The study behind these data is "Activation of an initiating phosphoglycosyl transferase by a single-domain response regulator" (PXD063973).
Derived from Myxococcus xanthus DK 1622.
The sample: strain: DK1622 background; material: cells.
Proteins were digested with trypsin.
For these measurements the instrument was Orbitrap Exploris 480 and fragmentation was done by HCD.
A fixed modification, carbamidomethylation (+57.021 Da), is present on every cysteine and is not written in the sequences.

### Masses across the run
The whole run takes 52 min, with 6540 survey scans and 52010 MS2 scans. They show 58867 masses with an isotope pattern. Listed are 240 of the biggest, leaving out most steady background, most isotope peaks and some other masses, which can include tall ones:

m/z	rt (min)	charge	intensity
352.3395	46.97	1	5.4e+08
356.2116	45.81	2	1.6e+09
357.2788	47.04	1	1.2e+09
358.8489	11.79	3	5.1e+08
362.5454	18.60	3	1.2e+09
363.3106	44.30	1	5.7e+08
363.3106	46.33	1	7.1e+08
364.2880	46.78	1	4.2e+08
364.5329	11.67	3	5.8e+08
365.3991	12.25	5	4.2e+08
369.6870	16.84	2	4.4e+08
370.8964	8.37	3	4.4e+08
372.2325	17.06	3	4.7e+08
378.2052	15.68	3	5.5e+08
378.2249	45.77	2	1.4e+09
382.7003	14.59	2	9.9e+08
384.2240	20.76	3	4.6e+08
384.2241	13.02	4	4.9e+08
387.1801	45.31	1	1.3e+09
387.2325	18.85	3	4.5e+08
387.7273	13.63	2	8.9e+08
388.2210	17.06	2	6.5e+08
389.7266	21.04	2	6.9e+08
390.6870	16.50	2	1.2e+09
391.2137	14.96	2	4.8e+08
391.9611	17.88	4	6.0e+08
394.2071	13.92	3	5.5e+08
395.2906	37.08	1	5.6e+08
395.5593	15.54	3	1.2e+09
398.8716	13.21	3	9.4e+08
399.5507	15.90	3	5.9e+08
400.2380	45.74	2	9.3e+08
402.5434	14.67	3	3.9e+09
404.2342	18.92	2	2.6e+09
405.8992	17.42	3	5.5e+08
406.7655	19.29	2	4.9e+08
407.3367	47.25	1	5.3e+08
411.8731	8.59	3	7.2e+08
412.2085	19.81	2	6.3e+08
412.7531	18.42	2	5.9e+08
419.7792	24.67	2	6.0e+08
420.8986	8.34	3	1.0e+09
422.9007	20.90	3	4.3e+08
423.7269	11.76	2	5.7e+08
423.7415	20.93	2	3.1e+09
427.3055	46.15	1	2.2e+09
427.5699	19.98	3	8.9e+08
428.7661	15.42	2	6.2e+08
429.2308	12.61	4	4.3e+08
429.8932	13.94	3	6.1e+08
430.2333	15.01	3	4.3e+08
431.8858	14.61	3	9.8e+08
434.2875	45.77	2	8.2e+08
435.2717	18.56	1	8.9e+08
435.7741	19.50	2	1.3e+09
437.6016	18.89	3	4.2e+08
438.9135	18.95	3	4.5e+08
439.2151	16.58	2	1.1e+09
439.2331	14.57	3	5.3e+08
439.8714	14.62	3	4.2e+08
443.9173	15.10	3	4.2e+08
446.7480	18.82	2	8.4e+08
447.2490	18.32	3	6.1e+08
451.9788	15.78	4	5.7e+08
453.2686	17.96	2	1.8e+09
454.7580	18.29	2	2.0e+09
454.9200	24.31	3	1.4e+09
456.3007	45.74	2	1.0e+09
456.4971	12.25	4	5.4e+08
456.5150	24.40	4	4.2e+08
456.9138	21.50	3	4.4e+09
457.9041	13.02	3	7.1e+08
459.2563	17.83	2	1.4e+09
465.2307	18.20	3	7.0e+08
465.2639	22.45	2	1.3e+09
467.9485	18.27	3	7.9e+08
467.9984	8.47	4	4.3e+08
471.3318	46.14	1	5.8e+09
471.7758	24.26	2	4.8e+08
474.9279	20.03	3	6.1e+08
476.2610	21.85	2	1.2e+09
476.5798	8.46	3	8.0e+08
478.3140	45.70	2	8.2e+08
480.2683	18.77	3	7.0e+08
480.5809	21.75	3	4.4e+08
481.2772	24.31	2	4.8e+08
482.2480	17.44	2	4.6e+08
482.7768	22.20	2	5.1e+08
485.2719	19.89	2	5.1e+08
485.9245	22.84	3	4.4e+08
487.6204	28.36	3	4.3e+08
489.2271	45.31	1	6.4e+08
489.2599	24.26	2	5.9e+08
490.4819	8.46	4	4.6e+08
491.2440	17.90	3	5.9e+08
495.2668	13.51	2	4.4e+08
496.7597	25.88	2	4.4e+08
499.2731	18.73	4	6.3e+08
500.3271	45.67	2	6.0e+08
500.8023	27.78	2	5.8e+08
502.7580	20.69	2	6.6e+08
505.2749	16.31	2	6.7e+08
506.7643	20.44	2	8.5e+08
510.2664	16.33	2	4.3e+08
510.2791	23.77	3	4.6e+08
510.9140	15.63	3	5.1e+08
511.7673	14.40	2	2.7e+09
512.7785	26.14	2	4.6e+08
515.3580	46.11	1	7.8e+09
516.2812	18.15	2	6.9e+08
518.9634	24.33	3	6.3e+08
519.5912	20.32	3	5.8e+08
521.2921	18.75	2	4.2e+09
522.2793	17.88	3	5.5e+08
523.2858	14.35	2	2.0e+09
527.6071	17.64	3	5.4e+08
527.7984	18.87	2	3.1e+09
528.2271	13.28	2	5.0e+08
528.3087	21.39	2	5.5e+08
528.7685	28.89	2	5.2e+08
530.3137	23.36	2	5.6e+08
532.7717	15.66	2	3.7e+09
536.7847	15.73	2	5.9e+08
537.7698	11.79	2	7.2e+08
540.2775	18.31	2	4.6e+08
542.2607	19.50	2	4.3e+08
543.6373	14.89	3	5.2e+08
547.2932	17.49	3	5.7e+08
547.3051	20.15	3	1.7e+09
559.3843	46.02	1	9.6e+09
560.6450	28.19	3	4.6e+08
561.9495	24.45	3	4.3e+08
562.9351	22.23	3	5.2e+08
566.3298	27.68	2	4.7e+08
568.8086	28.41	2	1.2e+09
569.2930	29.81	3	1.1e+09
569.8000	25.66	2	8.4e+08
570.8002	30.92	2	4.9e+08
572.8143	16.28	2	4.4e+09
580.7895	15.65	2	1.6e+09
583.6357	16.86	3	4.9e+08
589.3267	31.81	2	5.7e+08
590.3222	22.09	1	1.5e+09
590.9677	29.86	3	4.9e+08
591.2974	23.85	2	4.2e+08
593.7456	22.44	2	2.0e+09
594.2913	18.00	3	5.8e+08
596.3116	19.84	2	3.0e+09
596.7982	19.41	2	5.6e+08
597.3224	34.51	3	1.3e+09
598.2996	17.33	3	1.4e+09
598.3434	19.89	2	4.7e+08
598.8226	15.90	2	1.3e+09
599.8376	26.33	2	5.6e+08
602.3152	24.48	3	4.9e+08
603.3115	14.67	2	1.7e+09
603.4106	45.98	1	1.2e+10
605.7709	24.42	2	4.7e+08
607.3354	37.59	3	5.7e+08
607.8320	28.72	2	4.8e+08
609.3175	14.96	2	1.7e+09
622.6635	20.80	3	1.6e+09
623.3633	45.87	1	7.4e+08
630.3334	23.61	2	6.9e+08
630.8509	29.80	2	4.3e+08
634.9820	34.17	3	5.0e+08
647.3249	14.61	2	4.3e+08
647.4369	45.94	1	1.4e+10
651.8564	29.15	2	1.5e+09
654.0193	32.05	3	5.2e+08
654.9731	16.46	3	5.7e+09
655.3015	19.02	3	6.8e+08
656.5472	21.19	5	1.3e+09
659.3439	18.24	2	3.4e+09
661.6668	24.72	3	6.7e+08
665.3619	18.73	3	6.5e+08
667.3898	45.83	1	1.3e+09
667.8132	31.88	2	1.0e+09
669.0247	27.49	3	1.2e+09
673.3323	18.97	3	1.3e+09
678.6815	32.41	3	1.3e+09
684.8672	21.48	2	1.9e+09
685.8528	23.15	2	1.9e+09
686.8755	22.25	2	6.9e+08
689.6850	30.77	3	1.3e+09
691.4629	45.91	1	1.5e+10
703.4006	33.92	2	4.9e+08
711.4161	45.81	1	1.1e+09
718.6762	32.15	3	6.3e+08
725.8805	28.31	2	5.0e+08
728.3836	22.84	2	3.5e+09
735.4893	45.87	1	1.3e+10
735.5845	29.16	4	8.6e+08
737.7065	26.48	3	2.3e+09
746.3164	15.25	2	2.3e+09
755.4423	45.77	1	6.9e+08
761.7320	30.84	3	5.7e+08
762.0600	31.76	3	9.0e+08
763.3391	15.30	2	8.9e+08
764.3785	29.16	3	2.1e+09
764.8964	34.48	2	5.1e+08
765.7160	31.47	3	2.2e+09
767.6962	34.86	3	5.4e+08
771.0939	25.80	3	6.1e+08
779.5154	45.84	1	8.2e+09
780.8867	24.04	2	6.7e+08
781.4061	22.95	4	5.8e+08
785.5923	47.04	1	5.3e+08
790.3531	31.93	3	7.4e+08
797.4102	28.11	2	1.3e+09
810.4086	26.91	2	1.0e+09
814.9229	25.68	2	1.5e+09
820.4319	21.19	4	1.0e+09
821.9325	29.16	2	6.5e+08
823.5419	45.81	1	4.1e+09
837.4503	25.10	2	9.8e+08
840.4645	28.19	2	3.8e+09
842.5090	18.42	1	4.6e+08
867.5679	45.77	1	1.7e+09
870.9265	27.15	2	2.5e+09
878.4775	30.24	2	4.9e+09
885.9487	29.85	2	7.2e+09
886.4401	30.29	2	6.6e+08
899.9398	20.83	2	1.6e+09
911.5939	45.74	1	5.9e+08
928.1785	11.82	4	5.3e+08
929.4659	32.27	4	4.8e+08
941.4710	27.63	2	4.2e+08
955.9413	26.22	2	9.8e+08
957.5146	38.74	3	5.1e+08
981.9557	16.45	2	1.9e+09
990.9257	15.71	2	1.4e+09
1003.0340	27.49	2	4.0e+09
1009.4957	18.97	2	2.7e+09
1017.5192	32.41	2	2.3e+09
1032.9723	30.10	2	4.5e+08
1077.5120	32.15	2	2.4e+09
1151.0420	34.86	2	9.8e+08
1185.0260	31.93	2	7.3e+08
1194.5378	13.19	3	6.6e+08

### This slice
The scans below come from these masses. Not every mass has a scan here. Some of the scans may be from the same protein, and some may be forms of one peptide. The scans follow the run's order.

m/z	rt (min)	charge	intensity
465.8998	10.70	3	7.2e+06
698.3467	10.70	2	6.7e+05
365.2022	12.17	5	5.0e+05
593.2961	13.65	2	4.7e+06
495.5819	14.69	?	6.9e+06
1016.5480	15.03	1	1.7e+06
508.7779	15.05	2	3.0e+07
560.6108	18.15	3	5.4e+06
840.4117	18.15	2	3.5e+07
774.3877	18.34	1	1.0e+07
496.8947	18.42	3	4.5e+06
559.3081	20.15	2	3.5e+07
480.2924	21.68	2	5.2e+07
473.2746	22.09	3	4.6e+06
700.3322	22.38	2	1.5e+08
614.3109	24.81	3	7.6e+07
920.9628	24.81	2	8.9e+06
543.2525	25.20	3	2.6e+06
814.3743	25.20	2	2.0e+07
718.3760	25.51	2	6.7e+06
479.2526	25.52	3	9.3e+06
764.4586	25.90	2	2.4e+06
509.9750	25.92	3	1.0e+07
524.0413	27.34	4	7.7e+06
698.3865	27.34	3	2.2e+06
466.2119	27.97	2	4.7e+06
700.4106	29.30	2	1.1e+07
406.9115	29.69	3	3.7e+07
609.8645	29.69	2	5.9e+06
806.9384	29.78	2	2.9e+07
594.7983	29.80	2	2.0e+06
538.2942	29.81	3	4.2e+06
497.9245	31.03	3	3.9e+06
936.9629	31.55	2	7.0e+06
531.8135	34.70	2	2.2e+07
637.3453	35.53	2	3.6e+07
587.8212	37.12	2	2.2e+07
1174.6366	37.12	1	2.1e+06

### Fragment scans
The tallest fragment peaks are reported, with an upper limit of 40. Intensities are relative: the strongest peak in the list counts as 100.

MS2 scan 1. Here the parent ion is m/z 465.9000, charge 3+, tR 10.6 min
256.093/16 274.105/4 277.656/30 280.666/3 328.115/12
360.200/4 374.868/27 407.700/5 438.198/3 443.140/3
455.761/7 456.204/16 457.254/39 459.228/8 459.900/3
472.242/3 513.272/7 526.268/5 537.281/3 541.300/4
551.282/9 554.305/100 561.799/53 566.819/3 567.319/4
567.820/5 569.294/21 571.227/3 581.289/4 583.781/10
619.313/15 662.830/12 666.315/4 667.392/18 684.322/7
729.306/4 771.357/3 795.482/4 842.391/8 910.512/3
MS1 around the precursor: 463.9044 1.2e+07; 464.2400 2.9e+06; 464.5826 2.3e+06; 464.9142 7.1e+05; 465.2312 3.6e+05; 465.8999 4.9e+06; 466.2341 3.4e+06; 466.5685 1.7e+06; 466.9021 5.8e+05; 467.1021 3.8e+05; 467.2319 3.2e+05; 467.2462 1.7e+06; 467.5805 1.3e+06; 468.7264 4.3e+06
Rank 1: ASDPDDKLPPQGR
Estimated confidence: 99%
Fragment matches: y5 = 554.31 | y10 2+ = 561.80 | y4 = 457.25 | y5 2+ = 277.66 | y10 3+ = 374.87 | int. PDDKL = 569.29 | y6 = 667.39 | b3-H2O = 256.09 | y11 2+ = 619.31 | y12 2+ = 662.83 | int. DPD = 328.12 | b8 = 842.39 | y9 2+ = 513.27 | y8 2+ = 455.76 | b3 = 274.11 | y3 = 360.20 | y7 = 795.48 | b7 = 729.31 | int. DDKL = 472.24 | int. DPDD = 443.14 | y8 = 910.51 | y5-NH3 = 537.28 | precursor-H2O 3+ = 459.90

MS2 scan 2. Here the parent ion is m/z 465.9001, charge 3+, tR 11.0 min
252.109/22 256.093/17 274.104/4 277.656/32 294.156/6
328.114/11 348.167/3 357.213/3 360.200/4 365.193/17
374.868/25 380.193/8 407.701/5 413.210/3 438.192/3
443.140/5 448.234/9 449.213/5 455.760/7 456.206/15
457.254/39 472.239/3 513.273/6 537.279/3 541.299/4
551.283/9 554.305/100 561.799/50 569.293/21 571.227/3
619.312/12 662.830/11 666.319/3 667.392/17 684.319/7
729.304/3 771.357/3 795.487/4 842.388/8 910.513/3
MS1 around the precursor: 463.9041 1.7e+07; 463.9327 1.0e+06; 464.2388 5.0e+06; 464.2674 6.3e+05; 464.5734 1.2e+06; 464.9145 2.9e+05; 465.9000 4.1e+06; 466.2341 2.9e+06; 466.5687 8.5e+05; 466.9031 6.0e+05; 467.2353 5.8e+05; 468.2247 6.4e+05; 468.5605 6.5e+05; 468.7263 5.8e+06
Same precursor as scan 1 and at about the same time. Recurring here: that scan's y7, y8, y8 2+, y9 2+, y10 2+, y10 3+, y11 2+ and y12 2+.
Rank 1: ASDPDDKLPPQGR
Estimated confidence: 99%
Fragment matches: y5 = 554.31 | y10 2+ = 561.80 | y4 = 457.25 | y5 2+ = 277.66 | y10 3+ = 374.87 | int. PDDKL = 569.29 | y6 = 667.39 | b3-H2O = 256.09 | y11 2+ = 619.31 | y12 2+ = 662.83 | int. DPD = 328.11 | b8 = 842.39 | int. PPQG = 380.19 | y8 2+ = 455.76 | y9 2+ = 513.27 | int. DPDD = 443.14 | b3 = 274.10 | y7 = 795.49 | y3 = 360.20 | y11 3+ = 413.21 | y8 = 910.51 | b7 = 729.30 | int. DKL = 357.21 | int. DDKL = 472.24 | y5-NH3 = 537.28

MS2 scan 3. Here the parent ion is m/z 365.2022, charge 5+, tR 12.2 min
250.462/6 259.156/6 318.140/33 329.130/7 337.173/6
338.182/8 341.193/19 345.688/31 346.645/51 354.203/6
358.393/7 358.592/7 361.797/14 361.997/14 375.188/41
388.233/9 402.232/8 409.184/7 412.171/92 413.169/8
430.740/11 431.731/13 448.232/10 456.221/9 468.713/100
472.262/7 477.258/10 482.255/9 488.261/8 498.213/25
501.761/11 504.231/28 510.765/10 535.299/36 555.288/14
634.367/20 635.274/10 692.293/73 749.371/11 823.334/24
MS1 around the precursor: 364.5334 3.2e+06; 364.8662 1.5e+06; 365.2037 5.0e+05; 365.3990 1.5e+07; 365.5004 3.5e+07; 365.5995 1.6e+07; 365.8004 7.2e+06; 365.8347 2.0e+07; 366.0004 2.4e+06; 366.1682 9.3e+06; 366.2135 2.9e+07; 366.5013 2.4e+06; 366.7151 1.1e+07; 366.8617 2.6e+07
Rank 1: no peptide assigned
Several fragments fit a peptide of similar m/z: NKPHVNIGTIGHVDHGK (5+, m/z 365.40): y3 = 341.19 | y4 = 456.22 | b4 = 477.26 | y5 = 555.29 | y7 = 749.37

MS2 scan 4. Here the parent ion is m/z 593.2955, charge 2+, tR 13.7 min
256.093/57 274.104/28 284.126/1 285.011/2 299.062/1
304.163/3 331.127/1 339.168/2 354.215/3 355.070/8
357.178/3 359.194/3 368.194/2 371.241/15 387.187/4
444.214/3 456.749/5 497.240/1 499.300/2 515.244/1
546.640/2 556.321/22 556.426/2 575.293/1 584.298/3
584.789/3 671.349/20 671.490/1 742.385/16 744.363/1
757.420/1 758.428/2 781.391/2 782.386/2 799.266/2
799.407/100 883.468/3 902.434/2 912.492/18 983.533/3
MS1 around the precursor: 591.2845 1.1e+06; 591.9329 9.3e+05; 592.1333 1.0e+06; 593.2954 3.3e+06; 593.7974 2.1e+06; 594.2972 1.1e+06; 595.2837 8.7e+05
Rank 1: DSALGADGQPVR
Estimated confidence: 99%
Fragment matches: y8 = 799.41 | b3-H2O = 256.09 | b3 = 274.10 | y5 = 556.32 | y6 = 671.35 | y9 = 912.49 | y7 = 742.39 | y3 = 371.24 | y9 2+ = 456.75 | b4 = 387.19 | y3-NH3 = 354.22 | y10 = 983.53 | precursor-H2O 2+ = 584.30 | int. LGAD = 357.18 | b5 = 444.21 | a4 = 359.19 | precursor-NH3 2+ = 584.79 | y8-NH3 = 782.39 | y4 = 499.30 | y8-H2O = 781.39 | b6 = 515.24 | b6-H2O = 497.24

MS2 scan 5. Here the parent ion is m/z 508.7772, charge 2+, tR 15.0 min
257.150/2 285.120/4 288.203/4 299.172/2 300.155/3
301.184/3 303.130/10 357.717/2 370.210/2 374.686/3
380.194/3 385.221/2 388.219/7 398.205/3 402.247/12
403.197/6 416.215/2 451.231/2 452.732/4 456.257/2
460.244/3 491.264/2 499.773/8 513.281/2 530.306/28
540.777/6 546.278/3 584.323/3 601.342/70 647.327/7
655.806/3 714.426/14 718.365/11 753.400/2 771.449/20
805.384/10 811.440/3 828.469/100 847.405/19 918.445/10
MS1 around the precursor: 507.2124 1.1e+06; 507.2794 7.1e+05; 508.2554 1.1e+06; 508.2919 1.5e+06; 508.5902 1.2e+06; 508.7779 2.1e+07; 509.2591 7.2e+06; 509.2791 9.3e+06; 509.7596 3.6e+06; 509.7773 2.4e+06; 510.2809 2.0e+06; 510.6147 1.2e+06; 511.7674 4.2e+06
Rank 1: STGGLAQNLR
Estimated confidence: 99%
Fragment matches: y8 = 828.47 | y5 = 601.34 | y4 = 530.31 | y7 = 771.45 | y6 = 714.43 | y3 = 402.25 | b4 = 303.13 | precursor-H2O 2+ = 499.77 | a5 = 388.22 | y2 = 288.20 | b4-H2O = 285.12 | b5-H2O = 398.21 | y8-NH3 = 811.44 | int. GLAQ = 370.21 | y9-H2O 2+ = 456.26 | int. GGLA = 299.17 | y4-NH3 = 513.28 | y6 2+ = 357.72 | y3-NH3 = 385.22 | b5 = 416.22
Probably co-isolated: VAEATNWAR (2+, m/z 509.26): b3 = 300.16 | y4 = 546.28 | y5 = 647.33 | y6 = 718.37 | y7 = 847.41 | y8 = 918.45

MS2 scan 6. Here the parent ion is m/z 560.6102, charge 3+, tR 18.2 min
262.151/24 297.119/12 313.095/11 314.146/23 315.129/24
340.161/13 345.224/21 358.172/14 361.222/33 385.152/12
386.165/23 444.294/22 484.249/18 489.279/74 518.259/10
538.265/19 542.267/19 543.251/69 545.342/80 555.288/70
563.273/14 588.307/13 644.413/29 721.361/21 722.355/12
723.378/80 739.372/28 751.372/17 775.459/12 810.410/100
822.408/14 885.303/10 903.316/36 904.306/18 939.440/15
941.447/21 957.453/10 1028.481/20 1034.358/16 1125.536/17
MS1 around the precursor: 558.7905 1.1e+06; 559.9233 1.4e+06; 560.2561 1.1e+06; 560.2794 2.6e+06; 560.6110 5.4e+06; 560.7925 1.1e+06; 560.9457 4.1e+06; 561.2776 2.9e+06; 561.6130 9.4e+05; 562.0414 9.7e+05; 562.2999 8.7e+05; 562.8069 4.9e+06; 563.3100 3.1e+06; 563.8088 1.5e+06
Rank 1: LQNQAPSMSYAQVSR
Estimated confidence: 99%
Fragment matches: y7 = 810.41 | y6 = 723.38 | y4 = 489.28 | b5 = 555.29 | y3 = 361.22 | b7 = 739.37 | y2 = 262.15 | int. NQA = 314.15 | b7-H2O = 721.36 | y8 = 941.45 | y9 = 1028.48 | b5-NH3 = 538.27 | b4 = 484.25 | y10 = 1125.54 | b9-H2O = 939.44 | y10 2+ = 563.27 | b9 = 957.45

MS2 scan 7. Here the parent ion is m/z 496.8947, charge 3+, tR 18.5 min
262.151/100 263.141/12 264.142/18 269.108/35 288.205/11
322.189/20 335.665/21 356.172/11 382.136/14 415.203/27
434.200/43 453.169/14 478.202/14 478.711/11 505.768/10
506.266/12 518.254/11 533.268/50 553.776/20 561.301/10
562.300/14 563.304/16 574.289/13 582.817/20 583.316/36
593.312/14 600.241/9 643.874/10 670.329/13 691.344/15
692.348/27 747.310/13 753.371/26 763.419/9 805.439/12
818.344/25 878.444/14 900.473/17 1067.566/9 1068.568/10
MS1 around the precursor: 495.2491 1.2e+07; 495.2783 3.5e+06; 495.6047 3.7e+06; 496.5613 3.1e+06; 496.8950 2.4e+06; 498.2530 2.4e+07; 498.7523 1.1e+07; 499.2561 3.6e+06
Rank 1: no peptide assigned

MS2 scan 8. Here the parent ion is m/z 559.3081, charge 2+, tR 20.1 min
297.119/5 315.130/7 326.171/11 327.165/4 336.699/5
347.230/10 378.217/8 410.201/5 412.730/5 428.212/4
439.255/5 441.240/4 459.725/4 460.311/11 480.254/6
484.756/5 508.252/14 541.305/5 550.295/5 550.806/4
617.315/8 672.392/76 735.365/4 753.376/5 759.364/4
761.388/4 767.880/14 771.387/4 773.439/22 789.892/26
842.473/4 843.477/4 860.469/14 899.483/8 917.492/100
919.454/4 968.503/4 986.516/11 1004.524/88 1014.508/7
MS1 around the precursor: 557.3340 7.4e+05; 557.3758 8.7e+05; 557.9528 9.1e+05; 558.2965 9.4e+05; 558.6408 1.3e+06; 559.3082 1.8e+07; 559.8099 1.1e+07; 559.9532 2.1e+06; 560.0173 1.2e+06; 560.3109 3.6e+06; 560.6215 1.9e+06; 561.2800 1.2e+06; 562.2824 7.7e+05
Rank 1: LSGSTPDLLSK
Estimated confidence: 99%
Fragment matches: y9 = 917.49 | y10 = 1004.52 | y6 = 672.39 | y7 = 773.44 | y8 = 860.47 | y10-H2O = 986.52 | y4 = 460.31 | int. PDL = 326.17 | y3 = 347.23 | y9-H2O = 899.48 | y7-H2O 2+ = 378.22 | y6 2+ = 336.70 | int. PDLL = 439.26 | b8-H2O = 753.38 | b5-H2O = 428.21 | b4-H2O = 327.17 | b8 = 771.39

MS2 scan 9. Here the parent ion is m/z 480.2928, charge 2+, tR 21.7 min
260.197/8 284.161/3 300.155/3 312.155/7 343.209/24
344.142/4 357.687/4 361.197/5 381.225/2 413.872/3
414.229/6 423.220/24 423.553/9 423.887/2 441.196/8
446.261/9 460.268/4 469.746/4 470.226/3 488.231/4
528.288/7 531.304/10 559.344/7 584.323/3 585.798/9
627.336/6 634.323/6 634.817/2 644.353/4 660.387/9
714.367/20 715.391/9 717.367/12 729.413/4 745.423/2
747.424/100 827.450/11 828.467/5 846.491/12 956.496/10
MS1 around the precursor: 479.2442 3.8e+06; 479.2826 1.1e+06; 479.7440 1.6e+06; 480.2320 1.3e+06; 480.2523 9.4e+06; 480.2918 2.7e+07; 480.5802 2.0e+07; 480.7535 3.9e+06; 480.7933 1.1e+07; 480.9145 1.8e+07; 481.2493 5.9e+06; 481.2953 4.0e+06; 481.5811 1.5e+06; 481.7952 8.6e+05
Rank 1: LVSTLGELK
Estimated confidence: 99%
Fragment matches: y7 = 747.42 | y8 = 846.49 | y4 = 446.26 | y6 = 660.39 | y2 = 260.20 | y5 = 559.34 | y7-H2O = 729.41 | int. LGE = 300.16
Probably co-isolated: ATPDVEISFHPAR (3+, m/z 480.58): y3 = 343.21 | y5 = 627.34 | y6 = 714.37 | y7 = 827.45 | y8 = 956.50

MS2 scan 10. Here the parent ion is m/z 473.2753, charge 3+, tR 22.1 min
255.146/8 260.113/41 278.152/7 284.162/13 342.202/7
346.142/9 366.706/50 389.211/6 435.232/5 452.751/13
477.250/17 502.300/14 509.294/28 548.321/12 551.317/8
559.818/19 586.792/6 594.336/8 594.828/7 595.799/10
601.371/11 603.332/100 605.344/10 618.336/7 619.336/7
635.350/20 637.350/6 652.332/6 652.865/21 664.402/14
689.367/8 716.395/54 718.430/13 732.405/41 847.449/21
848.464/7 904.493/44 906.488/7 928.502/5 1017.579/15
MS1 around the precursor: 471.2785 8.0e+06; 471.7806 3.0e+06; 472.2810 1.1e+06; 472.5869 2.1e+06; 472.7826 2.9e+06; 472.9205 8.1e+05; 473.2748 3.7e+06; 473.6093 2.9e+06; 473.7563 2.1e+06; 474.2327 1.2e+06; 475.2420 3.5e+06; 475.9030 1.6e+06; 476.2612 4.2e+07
Relative to scan 9, this peptide measures about 458.23 Da heavier. Moved by the same mass: that scan's y2 to 718.43 (y7 here), y4 to 904.49 (y9 here), y5 to 1017.58 (y10 here).
Rank 1: LVSTLGELKGAAMK
Estimated confidence: 99%
Fragment matches: y12 2+ = 603.33 | y9 = 904.49 | y10 2+ = 509.29 | y13 2+ = 652.87 | y11 2+ = 559.82 | y5 = 477.25 | y10 = 1017.58 | y7 = 718.43 | y9 2+ = 452.75 | y6 = 605.34 | y2 = 278.15
Probably co-isolated: VMDVLVDR (2+, m/z 473.75): b3 = 346.14 | y4 = 502.30 | y5 = 601.37 | y6 = 716.40

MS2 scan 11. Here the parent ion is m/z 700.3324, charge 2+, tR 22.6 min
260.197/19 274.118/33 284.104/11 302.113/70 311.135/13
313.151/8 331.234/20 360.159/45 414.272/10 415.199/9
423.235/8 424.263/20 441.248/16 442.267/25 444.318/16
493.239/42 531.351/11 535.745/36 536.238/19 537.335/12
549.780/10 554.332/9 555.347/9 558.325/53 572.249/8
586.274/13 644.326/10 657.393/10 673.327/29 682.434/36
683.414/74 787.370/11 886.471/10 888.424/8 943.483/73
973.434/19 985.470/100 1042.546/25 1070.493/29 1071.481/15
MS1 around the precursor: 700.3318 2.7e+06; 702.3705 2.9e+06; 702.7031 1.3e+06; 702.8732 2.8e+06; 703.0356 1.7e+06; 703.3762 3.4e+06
Rank 1: DWLPTNPSNEAR
Estimated confidence: 90%
Fragment matches: y9 = 985.47 | b2 = 302.11 | y9 2+ = 493.24 | a2 = 274.12 | y6 = 673.33 | y7 = 787.37 | b2-H2O = 284.10 | y10 2+ = 549.78 | b3 = 415.20 | y8 = 888.42 | int. PTN = 313.15

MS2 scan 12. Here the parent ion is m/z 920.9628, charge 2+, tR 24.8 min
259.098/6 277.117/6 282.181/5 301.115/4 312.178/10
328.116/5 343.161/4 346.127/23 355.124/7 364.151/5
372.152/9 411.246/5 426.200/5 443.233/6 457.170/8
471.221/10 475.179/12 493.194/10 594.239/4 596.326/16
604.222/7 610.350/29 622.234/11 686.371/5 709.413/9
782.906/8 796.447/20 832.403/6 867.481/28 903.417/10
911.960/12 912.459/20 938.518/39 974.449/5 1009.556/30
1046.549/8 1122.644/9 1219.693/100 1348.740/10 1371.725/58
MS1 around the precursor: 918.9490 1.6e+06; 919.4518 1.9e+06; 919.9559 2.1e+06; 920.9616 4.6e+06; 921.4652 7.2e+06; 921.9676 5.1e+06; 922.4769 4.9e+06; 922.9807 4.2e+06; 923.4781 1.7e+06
Rank 1: EFSEEPLAAASLGQVHR
Estimated confidence: 99%
Fragment matches: y12 = 1219.69 | y9 = 938.52 | y10 = 1009.56 | y12 2+ = 610.35 | y8 = 867.48 | int. SEE = 346.13 | precursor-NH3 2+ = 912.46 | y7 = 796.45 | y5 = 596.33 | b4-H2O = 475.18 | precursor-H2O 2+ = 911.96 | b5 = 622.23 | y2 = 312.18 | y13 = 1348.74 | b4 = 493.19 | b8 = 903.42 | y6 = 709.41 | y11 = 1122.64 | y15 2+ = 782.91 | b5-H2O = 604.22 | b2 = 277.12 | b9 = 974.45 | int. SEE-H2O = 328.12 | int. PLA = 282.18 | y3 = 411.25 | b3 = 364.15 | a5 = 594.24

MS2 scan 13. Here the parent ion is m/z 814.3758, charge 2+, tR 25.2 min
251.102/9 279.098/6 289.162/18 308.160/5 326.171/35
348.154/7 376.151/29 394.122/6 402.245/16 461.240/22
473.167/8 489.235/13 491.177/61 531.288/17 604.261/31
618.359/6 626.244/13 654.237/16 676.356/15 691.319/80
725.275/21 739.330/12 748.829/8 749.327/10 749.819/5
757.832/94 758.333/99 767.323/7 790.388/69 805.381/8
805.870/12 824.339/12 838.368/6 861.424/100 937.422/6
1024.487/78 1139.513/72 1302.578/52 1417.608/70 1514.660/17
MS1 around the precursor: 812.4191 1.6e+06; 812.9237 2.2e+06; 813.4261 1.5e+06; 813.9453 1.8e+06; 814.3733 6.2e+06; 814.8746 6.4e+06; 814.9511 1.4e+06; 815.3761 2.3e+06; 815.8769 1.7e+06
Rank 1: LPDYDYAVCEINR
Estimated confidence: 99%
Fragment matches: y7 = 861.42 | y12 2+ M+1 = 758.33 | y12 2+ = 757.83 | y5 = 691.32 | y8 = 1024.49 | y9 = 1139.51 | y11 = 1417.61 | y6 = 790.39 | int. PDYD = 491.18 | y10 = 1302.58 | b3 = 326.17 | b5 = 604.26 | int. PDY = 376.15 | a4 = 461.24 | int. PDYDYA = 725.28 | y2 = 289.16 | y12 = 1514.66 | y4 = 531.29 | y3 = 402.25 | int. PDYDY = 654.24 | b4 = 489.24 | a6 = 739.33 | y12-H2O 2+ M+1 = 749.33 | int. DY-CO = 251.10 | y12-H2O 2+ = 748.83 | b6 = 767.32 | int. DY = 279.10 | int. DYD = 394.12 | b8 = 937.42 | b7 = 838.37 | b3-H2O = 308.16

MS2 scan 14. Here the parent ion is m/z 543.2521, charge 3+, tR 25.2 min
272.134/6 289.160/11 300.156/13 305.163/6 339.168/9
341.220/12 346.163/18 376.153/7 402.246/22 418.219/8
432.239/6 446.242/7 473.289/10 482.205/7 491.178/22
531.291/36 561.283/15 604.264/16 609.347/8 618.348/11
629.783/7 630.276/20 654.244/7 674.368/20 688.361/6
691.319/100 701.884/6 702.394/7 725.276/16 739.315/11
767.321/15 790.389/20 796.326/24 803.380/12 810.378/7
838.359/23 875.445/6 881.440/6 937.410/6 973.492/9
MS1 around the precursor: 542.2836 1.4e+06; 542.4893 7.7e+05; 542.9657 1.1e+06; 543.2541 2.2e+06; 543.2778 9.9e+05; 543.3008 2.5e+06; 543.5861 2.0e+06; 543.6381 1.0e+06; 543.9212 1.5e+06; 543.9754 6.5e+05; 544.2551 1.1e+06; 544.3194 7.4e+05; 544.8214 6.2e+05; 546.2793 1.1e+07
Same neutral mass as scan 13, in a different charge state and at about the same time. Shared peaks include that scan's b5, b6, b7, y2, y3, y4, y5 and y6.
Rank 1: LPDYDYAVCEINR
Estimated confidence: 99%
Fragment matches: y5 = 691.32 | y4 = 531.29 | b7 = 838.36 | y3 = 402.25 | int. PDYD = 491.18 | y6 = 790.39 | y5 2+ = 346.16 | b5 = 604.26 | int. PDYDYA = 725.28 | b6 = 767.32 | y2 = 289.16 | int. PDY = 376.15 | int. PDYDY = 654.24 | y2-NH3 = 272.13

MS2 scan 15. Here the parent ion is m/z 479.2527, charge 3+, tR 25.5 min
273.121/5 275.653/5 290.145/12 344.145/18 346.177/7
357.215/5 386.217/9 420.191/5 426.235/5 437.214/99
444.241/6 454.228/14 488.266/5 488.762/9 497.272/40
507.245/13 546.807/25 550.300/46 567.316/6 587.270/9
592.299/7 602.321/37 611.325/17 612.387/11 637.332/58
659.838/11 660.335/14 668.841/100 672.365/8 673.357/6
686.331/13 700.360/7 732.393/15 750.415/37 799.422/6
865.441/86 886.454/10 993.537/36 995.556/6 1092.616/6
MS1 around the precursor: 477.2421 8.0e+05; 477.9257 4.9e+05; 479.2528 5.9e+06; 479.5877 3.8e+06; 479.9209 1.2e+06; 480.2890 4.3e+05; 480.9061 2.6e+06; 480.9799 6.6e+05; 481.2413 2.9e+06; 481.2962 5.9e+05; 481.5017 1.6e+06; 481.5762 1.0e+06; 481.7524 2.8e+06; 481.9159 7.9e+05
Rank 1: VDEVKDLSLFDR
Estimated confidence: 99%
Fragment matches: y11 2+ = 668.84 | y3 = 437.21 | y7 = 865.44 | y5 = 637.33 | y4 = 550.30 | y8 2+ = 497.27 | y10-H2O 2+ = 602.32 | y6 = 750.42 | y8 = 993.54 | y9 2+ = 546.81 | b3 = 344.15 | y10 2+ = 611.33 | y11-NH3 2+ = 660.34 | b6 = 686.33 | y2 = 290.15 | y11-H2O 2+ = 659.84 | b8 = 886.45 | y8-NH3 2+ = 488.76 | b7 = 799.42 | y9 = 1092.62 | y4 2+ = 275.65 | y2-NH3 = 273.12 | int. EVK = 357.22 | y3-NH3 = 420.19 | y8-H2O 2+ = 488.27

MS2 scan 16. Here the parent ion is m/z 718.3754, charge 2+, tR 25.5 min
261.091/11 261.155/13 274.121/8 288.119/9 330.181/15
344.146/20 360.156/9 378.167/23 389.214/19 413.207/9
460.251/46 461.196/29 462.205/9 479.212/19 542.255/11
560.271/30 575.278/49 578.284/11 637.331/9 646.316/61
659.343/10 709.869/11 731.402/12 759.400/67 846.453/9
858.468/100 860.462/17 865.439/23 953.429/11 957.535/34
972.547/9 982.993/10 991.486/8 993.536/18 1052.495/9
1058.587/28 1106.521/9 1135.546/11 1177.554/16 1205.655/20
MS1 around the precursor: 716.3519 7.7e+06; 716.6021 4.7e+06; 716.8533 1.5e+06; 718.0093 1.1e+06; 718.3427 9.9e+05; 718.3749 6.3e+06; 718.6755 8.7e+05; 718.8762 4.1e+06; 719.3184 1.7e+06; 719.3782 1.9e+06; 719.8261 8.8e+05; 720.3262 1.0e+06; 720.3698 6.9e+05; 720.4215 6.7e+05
The same neutral mass as scan 15, in a different charge state and at about the same time. The peaks in common include scan 15's b3, y5, y7 and y8.
Rank 1: VDEVKDLSLFDR
Estimated confidence: 90%
Fragment matches: y7 = 865.44 | b3 = 344.15 | y8 = 993.54 | precursor-NH3 2+ = 709.87 | y5 = 637.33
Probably co-isolated: TEFTVVLANAGANK (2+, m/z 717.88): y2 = 261.16 | b3 = 378.17 | y4 = 389.21 | y5 = 460.25 | b4 = 479.21 | b5 = 578.28

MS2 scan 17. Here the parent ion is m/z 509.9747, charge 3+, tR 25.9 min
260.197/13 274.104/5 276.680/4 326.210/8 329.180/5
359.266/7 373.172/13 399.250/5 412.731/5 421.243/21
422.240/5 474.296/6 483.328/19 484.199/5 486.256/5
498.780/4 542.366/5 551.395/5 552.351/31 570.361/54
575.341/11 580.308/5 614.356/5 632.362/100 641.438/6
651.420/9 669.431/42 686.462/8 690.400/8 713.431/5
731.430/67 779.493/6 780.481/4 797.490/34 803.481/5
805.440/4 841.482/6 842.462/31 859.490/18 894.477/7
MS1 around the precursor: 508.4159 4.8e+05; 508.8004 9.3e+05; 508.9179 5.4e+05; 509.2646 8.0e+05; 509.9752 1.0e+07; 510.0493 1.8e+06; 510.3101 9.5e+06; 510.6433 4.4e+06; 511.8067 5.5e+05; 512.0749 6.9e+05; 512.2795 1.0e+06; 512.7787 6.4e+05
Rank 1: KLAGLSVQVGTDVLK
Estimated confidence: 99%
Fragment matches: y6 = 632.36 | y7 = 731.43 | b6 = 570.36 | b7 = 669.43 | b8 = 797.49 | y8-NH3 = 842.46 | b6-H2O = 552.35 | y8-H2O 2+ = 421.24 | b5 = 483.33 | y8 = 859.49 | int. VGTD = 373.17 | y2 = 260.20 | y5 = 575.34 | b7-H2O = 651.42 | b7-H2O 2+ = 326.21 | y3 = 359.27 | a7 = 641.44 | y4 = 474.30 | y8-H2O = 841.48 | int. AGLS = 329.18 | a6 = 542.37 | b8 2+ = 399.25 | y6-H2O = 614.36 | int. GTD = 274.10 | b6-H2O 2+ = 276.68

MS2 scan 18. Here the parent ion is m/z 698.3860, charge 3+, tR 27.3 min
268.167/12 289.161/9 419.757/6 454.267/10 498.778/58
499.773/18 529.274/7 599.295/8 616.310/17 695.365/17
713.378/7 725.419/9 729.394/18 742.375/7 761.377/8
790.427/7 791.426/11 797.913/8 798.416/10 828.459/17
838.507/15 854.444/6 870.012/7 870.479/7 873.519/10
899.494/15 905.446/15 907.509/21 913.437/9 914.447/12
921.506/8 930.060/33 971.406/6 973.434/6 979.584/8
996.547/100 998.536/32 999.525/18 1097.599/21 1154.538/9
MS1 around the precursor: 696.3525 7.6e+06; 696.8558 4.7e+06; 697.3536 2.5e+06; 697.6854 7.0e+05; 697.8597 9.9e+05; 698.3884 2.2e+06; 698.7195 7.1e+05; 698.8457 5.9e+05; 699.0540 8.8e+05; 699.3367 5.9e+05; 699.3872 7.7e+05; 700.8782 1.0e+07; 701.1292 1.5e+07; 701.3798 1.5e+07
Rank 1: SVAKLPELCVPAVISSHSAK
Estimated confidence: 99%
Fragment matches: y10 = 996.55 | y10 2+ = 498.78 | b9 = 998.54 | b10 = 1097.60 | y7 = 729.39 | b9 2+ = 499.77 | y6 = 616.31 | y8 = 828.46 | b8 = 838.51 | y9 = 899.49 | int. VPA = 268.17 | y15 2+ M+1 = 798.42 | b7 = 725.42 | y15 2+ = 797.91 | y5 = 529.27 | b8 2+ = 419.76

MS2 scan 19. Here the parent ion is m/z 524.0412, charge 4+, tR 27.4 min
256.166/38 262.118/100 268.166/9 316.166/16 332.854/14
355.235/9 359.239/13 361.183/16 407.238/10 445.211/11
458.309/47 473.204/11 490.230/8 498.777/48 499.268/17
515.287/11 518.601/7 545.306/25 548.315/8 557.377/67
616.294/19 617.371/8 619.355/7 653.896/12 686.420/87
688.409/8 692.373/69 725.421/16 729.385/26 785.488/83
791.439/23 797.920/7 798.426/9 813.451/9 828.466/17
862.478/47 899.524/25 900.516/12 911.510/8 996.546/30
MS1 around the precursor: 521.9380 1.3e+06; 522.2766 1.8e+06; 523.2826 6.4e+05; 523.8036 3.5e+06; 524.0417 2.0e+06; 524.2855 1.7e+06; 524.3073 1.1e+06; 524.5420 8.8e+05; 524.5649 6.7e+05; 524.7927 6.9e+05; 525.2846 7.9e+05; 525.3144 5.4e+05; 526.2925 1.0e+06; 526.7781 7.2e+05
Same neutral mass as scan 18, in a different charge state and at about the same time. Recurring here: that scan's b7, y7, y8, y10, y10 2+ and y15 2+.
Rank 1: SVAKLPELCVPAVISSHSAK
Estimated confidence: 90%
Fragment matches: y10 2+ = 498.78 | y10 = 996.55 | y7 = 729.39 | y6 = 616.29 | y8 = 828.47 | b7 = 725.42 | y10 3+ = 332.85 | y15 2+ M+1 = 798.43 | y11 2+ = 548.32 | y15 2+ = 797.92

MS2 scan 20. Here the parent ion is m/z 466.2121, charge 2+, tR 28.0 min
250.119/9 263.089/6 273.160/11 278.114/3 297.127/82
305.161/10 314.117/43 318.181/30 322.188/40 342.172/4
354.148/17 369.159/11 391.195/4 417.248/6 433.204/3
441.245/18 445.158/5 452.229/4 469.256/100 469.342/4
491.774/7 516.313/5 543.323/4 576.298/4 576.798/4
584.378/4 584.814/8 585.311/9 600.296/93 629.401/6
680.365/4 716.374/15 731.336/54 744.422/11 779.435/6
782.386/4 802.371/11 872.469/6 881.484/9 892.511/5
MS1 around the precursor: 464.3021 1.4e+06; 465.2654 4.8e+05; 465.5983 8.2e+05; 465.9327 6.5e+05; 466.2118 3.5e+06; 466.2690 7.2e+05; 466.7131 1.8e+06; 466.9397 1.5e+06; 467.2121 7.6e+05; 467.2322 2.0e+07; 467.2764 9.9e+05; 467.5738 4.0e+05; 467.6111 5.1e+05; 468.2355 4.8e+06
Rank 1: EAMMFFR
Estimated confidence: 99%
Fragment matches: y3 = 469.26 | y4 = 600.30 | y5 = 731.34 | b3-H2O = 314.12 | y2 = 322.19 | y6 = 802.37 | y2-NH3 = 305.16 | int. MM = 263.09 | b4-H2O = 445.16 | y3-NH3 = 452.23

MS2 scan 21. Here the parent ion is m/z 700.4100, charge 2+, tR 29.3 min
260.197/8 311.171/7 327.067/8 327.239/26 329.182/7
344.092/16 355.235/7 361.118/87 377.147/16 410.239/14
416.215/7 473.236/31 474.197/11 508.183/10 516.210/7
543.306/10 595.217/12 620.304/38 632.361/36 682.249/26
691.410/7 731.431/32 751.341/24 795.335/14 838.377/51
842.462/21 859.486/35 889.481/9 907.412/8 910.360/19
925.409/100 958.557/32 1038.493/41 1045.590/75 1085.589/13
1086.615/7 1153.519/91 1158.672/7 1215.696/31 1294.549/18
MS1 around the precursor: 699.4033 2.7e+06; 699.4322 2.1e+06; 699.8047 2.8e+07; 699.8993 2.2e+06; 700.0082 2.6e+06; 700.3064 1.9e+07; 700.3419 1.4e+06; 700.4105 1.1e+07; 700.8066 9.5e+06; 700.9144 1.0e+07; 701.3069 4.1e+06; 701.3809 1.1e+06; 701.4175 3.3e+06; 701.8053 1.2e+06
Against scan 17, this peptide measures about 128.10 Da lighter. The peaks in common include scan 17's y2, y6, y7 and y8. Shifted by that mass: that scan's b5 to 355.24 (b4 here).
Rank 1: LAGLSVQVGTDVLK
Estimated confidence: 99%
Fragment matches: y10 = 1045.59 | y6 = 632.36 | y8 = 859.49 | y9 = 958.56 | y7 = 731.43 | y12 = 1215.70 | a4 = 327.24 | y8-NH3 = 842.46 | y2 = 260.20 | precursor-H2O 2+ = 691.41 | int. AGLS = 329.18 | y11 = 1158.67 | b4 = 355.24
Probably co-isolated: NMDLSSMFGGDPK (2+, m/z 699.80): b3 = 361.12 | y4 = 416.22 | y5 = 473.24 | y6 = 620.30 | y7 = 751.34 | y8 = 838.38 | y9 = 925.41 | y10 = 1038.49 | y11 = 1153.52

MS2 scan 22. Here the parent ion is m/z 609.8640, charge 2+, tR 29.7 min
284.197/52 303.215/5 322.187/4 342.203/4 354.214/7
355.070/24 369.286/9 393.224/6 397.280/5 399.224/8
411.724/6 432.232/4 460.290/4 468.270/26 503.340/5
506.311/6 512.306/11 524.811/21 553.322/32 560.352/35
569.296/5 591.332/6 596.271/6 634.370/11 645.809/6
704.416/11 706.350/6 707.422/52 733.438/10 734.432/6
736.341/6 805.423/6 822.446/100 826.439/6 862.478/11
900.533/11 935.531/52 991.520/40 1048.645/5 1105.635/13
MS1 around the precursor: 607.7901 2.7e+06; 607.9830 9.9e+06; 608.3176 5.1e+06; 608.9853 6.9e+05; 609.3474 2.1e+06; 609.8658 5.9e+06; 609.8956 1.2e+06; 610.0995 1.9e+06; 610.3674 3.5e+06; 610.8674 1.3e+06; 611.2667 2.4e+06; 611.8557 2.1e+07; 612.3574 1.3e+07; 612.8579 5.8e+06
Rank 1: LGLLDFGSIKR
Estimated confidence: 99%
Fragment matches: y7 = 822.45 | y8 = 935.53 | b3 = 284.20 | y6 = 707.42 | y5 = 560.35 | y10 2+ = 553.32 | y8 2+ = 468.27 | y9 2+ = 524.81 | y10 = 1105.64 | b5 = 512.31 | a4 = 369.29 | int. GLLD = 399.22 | y6 2+ = 354.21 | y7-NH3 = 805.42 | y7 2+ = 411.72 | y2 = 303.22 | b4 = 397.28 | int. LLD = 342.20
Probably co-isolated: LIEEVQLAFR (2+, m/z 609.35): y2 = 322.19 | y3 = 393.22 | y4 = 506.31 | y5 = 634.37 | y6 = 733.44 | y7 = 862.48 | y8 = 991.52

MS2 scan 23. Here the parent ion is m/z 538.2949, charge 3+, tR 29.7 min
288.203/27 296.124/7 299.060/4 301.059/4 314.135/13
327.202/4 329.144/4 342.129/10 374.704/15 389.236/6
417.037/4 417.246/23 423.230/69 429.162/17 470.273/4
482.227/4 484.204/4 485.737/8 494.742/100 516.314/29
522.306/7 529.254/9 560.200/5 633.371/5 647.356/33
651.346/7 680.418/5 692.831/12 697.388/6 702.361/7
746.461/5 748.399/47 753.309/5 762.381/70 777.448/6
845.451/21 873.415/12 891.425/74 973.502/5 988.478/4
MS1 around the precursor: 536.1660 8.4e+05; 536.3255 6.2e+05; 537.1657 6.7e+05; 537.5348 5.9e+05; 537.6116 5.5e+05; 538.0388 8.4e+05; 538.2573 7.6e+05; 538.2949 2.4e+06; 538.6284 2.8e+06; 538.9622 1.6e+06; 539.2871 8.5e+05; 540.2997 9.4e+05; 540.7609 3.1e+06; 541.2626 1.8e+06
Rank 1: VVQAELGAPPESLFR
Estimated confidence: 98%
Fragment matches: y7 2+ = 423.23 | y6 = 748.40 | y7 = 845.45 | y6 2+ = 374.70 | int. PES = 314.14 | y5 = 651.35 | int. PES-H2O = 296.12 | y4 = 522.31 | b7 = 697.39 | y9 = 973.50 | int. QAE = 329.14 | b3 = 327.20

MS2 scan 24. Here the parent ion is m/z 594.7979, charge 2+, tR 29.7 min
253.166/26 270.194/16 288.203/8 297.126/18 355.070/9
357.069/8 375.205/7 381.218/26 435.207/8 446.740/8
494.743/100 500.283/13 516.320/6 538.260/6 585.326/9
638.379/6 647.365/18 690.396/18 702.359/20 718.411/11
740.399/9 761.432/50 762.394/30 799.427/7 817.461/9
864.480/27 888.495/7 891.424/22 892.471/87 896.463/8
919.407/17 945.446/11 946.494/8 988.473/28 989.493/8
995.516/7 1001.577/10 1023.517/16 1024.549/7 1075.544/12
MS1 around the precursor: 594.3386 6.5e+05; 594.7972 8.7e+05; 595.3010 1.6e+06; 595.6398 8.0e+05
Rank 1: IRPPPEAMMF
Estimated confidence: 99%
Fragment matches: b8 = 892.47 | b7 = 761.43 | a8 = 864.48 | b7 2+ = 381.22 | b2-NH3 = 253.17 | y2 = 297.13 | b6 = 690.40 | y8 = 919.41 | b2 = 270.19 | b9 = 1023.52 | b8 2+ = 446.74 | a9 = 995.52 | y9 2+ = 538.26

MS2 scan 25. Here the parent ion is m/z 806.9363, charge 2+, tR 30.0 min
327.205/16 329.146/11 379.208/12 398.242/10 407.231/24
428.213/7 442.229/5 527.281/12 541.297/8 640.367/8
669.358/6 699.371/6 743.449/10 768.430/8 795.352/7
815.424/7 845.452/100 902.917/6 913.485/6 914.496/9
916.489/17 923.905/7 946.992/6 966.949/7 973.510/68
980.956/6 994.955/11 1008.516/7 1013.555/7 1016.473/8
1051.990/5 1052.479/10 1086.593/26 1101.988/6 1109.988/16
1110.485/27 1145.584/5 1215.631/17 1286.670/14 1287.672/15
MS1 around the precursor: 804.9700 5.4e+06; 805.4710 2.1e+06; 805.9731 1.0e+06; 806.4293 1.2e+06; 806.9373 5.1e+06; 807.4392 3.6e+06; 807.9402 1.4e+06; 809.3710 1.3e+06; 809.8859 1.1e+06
Same neutral mass as scan 23, at another charge and at about the same time. Recurring here: that scan's b3, y7 and y9.
Rank 1: VVQAELGAPPESLFR
Estimated confidence: 90%
Fragment matches: y7 = 845.45 | y9 = 973.51 | y10 = 1086.59 | y11 = 1215.63 | y8 = 916.49 | b3 = 327.21 | y12 M+1 = 1287.67 | y12 = 1286.67 | b5 = 527.28 | int. QAE = 329.15 | b4 = 398.24 | b8 = 768.43 | b6 = 640.37 | int. VQAE = 428.21 | int. QAEL = 442.23

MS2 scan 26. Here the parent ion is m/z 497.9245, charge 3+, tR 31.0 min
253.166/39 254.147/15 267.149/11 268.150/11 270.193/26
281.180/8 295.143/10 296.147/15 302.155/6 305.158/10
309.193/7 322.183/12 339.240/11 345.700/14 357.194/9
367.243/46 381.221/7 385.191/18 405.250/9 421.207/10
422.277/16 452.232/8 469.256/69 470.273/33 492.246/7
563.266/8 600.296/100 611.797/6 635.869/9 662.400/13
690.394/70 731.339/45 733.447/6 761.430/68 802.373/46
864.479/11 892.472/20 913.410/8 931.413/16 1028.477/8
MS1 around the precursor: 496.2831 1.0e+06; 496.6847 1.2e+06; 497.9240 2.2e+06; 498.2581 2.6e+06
Relative to scan 24, this peptide measures about 303.17 Da heavier. Shared peaks include that scan's b2, b6, b7, b7 2+ and b8. Shifted by that mass: that scan's y2 to 600.30 (y4 here).
Rank 1: IRPPPEAMMFFR
Estimated confidence: 99%
Fragment matches: y4 = 600.30 | b6 = 690.39 | y3 = 469.26 | b7 = 761.43 | b3 = 367.24 | y6 = 802.37 | y5 = 731.34 | b2-NH3 = 253.17 | b2 = 270.19 | b8 = 892.47 | y7 = 931.41 | b6 2+ = 345.70 | a6 = 662.40 | y2 = 322.18 | int. FF-CO = 267.15 | a8 = 864.48 | y2-NH3 = 305.16 | int. PPPE = 421.21 | int. FF = 295.14 | y8 = 1028.48 | y9 2+ = 563.27 | b5 2+ = 281.18 | y7-H2O = 913.41 | y3-NH3 = 452.23 | b7 2+ = 381.22 | precursor-NH3 3+ = 492.25 | y10 2+ = 611.80

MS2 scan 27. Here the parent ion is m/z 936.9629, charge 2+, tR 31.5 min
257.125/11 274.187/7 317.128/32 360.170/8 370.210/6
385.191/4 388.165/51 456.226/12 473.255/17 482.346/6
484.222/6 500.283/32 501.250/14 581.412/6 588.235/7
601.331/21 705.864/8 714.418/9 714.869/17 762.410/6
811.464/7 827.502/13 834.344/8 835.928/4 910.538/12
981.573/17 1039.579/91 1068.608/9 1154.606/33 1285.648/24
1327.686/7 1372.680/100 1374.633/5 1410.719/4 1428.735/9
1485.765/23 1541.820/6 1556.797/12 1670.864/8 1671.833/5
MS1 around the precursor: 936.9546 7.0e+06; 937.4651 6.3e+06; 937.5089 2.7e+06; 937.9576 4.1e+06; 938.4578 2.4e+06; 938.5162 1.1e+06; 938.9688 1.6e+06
Rank 1: MGQAISMDPDLLTPEVR
Estimated confidence: 99%
Fragment matches: y12 = 1372.68 | y9 = 1039.58 | b4 = 388.17 | y10 = 1154.61 | y4 = 500.28 | b3 = 317.13 | y11 = 1285.65 | y13 = 1485.77 | y5 = 601.33 | a5 = 473.26 | b5 = 501.25 | y7 = 827.50 | y14 = 1556.80 | int. GQA = 257.13 | y6 = 714.42 | a4 = 360.17 | b8 = 834.34 | y2 = 274.19 | int. GQAI = 370.21 | b5-NH3 = 484.22

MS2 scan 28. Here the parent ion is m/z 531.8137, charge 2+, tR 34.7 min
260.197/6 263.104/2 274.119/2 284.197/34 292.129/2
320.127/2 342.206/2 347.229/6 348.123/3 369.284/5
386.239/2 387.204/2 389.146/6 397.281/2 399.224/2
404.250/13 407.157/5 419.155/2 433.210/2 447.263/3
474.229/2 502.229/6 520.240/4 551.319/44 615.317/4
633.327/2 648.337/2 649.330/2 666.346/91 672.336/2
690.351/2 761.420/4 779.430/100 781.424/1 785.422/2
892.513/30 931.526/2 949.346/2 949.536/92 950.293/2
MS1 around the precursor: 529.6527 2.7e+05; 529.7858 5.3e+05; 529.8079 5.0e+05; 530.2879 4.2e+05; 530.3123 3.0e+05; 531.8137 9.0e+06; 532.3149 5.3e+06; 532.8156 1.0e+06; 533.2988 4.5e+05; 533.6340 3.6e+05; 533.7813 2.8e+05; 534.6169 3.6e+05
Relative to scan 22, this peptide measures about 156.10 Da lighter. The peaks in common include that scan's b3 and b4. Moved by the same mass: that scan's y5 to 404.25 (y4 here), y6 to 551.32 (y5 here), y7 to 666.35 (y6 here), y8 to 779.43 (y7 here), y10 to 949.54 (y9 here).
Rank 1: LGLLDFGSIK
Estimated confidence: 99%
Fragment matches: y7 = 779.43 | y9 = 949.54 | y6 = 666.35 | y5 = 551.32 | b3 = 284.20 | y8 = 892.51 | y4 = 404.25 | y3 = 347.23 | y2 = 260.20 | a4 = 369.28 | int. DFGS = 407.16 | y7-H2O = 761.42 | int. FGS = 292.13 | y9-H2O = 931.53 | int. DFG = 320.13 | b8-H2O = 785.42 | y6-H2O = 648.34 | int. DF = 263.10 | int. GLLD = 399.22 | y4-H2O = 386.24 | int. FGS-H2O = 274.12 | b4 = 397.28 | int. LDFG = 433.21

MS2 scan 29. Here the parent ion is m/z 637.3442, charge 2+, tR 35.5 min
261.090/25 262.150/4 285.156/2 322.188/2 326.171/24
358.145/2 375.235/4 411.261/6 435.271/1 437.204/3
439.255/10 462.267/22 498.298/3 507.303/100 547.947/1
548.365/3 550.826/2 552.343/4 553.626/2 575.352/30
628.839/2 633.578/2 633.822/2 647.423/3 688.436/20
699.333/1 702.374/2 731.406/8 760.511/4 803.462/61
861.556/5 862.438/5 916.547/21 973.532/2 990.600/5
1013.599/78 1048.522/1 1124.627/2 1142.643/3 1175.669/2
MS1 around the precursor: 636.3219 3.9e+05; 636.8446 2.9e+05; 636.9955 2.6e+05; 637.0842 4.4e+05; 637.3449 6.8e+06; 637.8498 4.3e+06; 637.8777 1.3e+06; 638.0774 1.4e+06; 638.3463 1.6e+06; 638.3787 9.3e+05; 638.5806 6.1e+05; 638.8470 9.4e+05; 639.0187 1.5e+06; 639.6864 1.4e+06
Rank 1: MEPLDILSLSR
Estimated confidence: 99%
Fragment matches: y9 2+ = 507.30 | y9 = 1013.60 | y7 = 803.46 | y5 = 575.35 | b2 = 261.09 | int. PLD = 326.17 | y4 = 462.27 | y8 = 916.55 | y6 = 688.44 | int. PLDI = 439.26 | y3 = 375.24 | y2 = 262.15 | y10 = 1142.64 | y9-H2O 2+ = 498.30 | b3 = 358.15 | y10-H2O = 1124.63 | b6 = 699.33
Probably co-isolated: VGQETLVLLFR (2+, m/z 637.88): b3 = 285.16 | y2 = 322.19 | y3 = 435.27 | y5 = 647.42 | y6 = 760.51 | y7 = 861.56 | y8 = 990.60

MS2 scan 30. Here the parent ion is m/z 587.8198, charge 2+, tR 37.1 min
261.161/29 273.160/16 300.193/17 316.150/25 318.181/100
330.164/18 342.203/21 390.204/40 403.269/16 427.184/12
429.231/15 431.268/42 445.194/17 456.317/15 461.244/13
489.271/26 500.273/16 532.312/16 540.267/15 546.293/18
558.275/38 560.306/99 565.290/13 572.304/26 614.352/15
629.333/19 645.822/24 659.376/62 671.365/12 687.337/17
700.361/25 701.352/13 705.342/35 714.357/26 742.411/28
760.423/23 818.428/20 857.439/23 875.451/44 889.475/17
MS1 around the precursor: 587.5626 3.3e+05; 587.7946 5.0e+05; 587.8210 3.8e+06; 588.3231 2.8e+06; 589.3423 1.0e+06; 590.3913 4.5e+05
Rank 1: AVFLEVTDLPA
Estimated confidence: 99%
Fragment matches: b3 = 318.18 | b5 = 560.31 | b6 = 659.38 | b8 = 875.45 | b4 = 431.27 | int. FLE = 390.20 | int. FL = 261.16 | b7-H2O = 742.41 | int. VFLE = 489.27 | int. VTD = 316.15 | b7 = 760.42 | b8-H2O = 857.44 | int. LEV = 342.20 | int. EVT = 330.16 | int. EVTD = 445.19 | y3 = 300.19 | a4 = 403.27 | a5 = 532.31 | int. VTDL = 429.23

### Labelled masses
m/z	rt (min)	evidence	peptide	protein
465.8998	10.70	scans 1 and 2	ASDPDDKLPPQGR	ABC1 domain protein (Q1DED0)
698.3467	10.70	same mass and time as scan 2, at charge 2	ASDPDDKLPPQGR	ABC1 domain protein (Q1DED0)
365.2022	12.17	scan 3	not assigned	-
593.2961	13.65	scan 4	DSALGADGQPVR	Oxidoreductase, short chain dehydrogenase/reductase family (Q1DE43)
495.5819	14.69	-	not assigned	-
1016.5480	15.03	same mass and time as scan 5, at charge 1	STGGLAQNLR	ABC1 domain protein (Q1DED0)
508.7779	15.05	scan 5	STGGLAQNLR	ABC1 domain protein (Q1DED0)
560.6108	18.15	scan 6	LQNQAPSMSYAQVSR	ABC1 domain protein (Q1DED0)
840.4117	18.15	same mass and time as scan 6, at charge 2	LQNQAPSMSYAQVSR	ABC1 domain protein (Q1DED0)
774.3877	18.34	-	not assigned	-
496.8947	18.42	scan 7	not assigned	-
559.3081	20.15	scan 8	LSGSTPDLLSK	ABC1 domain protein (Q1DED0)
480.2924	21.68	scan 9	LVSTLGELK	ABC1 domain protein (Q1DED0)
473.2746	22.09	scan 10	LVSTLGELKGAAMK	ABC1 domain protein (Q1DED0)
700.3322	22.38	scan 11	DWLPTNPSNEAR	ABC1 domain protein (Q1DED0)
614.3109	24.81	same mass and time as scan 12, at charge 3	EFSEEPLAAASLGQVHR	ABC1 domain protein (Q1DED0)
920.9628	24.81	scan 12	EFSEEPLAAASLGQVHR	ABC1 domain protein (Q1DED0)
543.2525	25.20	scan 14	LPDYDYAVCEINR	ABC1 domain protein (Q1DED0)
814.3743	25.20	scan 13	LPDYDYAVCEINR	ABC1 domain protein (Q1DED0)
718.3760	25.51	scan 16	VDEVKDLSLFDR	Oxidoreductase, short chain dehydrogenase/reductase family (Q1DE43)
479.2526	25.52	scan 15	VDEVKDLSLFDR	Oxidoreductase, short chain dehydrogenase/reductase family (Q1DE43)
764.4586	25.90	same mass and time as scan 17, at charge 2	KLAGLSVQVGTDVLK	ABC1 domain protein (Q1DED0)
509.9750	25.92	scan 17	KLAGLSVQVGTDVLK	ABC1 domain protein (Q1DED0)
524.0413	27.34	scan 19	SVAKLPELCVPAVISSHSAK	ABC1 domain protein (Q1DED0)
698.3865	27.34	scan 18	SVAKLPELCVPAVISSHSAK	ABC1 domain protein (Q1DED0)
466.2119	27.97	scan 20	EAMMFFR	ABC1 domain protein (Q1DED0)
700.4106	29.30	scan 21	LAGLSVQVGTDVLK	ABC1 domain protein (Q1DED0)
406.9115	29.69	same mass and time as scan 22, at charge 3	LGLLDFGSIKR	ABC1 domain protein (Q1DED0)
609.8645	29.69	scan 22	LGLLDFGSIKR	ABC1 domain protein (Q1DED0)
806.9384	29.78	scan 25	VVQAELGAPPESLFR	ABC1 domain protein (Q1DED0)
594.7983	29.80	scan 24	IRPPPEAMMF	ABC1 domain protein (Q1DED0)
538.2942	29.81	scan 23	VVQAELGAPPESLFR	ABC1 domain protein (Q1DED0)
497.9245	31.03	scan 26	IRPPPEAMMFFR	ABC1 domain protein (Q1DED0)
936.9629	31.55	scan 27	MGQAISMDPDLLTPEVR	ABC1 domain protein (Q1DED0)
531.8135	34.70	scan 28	LGLLDFGSIK	ABC1 domain protein (Q1DED0)
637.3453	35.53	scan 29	MEPLDILSLSR	ABC1 domain protein (Q1DED0)
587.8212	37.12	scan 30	AVFLEVTDLPA	ABC1 domain protein (Q1DED0)
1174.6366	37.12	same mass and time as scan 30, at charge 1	AVFLEVTDLPA	ABC1 domain protein (Q1DED0)

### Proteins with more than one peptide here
- Scans 1, 2, 5, 6, 8, 9, 10, 11, 12, 13, 14, 17, 18, 19, 20, 21, 22, 23, 24, 25, 26, 27, 28, 29 and 30: 21 peptides of ABC1 domain protein (MXAN_0725, Q1DED0). These scans cover residues 2-14, 20-34, 40-50, 56-86, 92-138, 213-232, 247-258, 296-306, 325-335, 365-377, 393-414 and 424-434 of its 434 residues.
- Scans 4, 15 and 16: 2 peptides of Oxidoreductase, short chain dehydrogenase/reductase family (MXAN_0817, Q1DE43). These scans cover residues 99-110 and 194-205 of its 269 residues.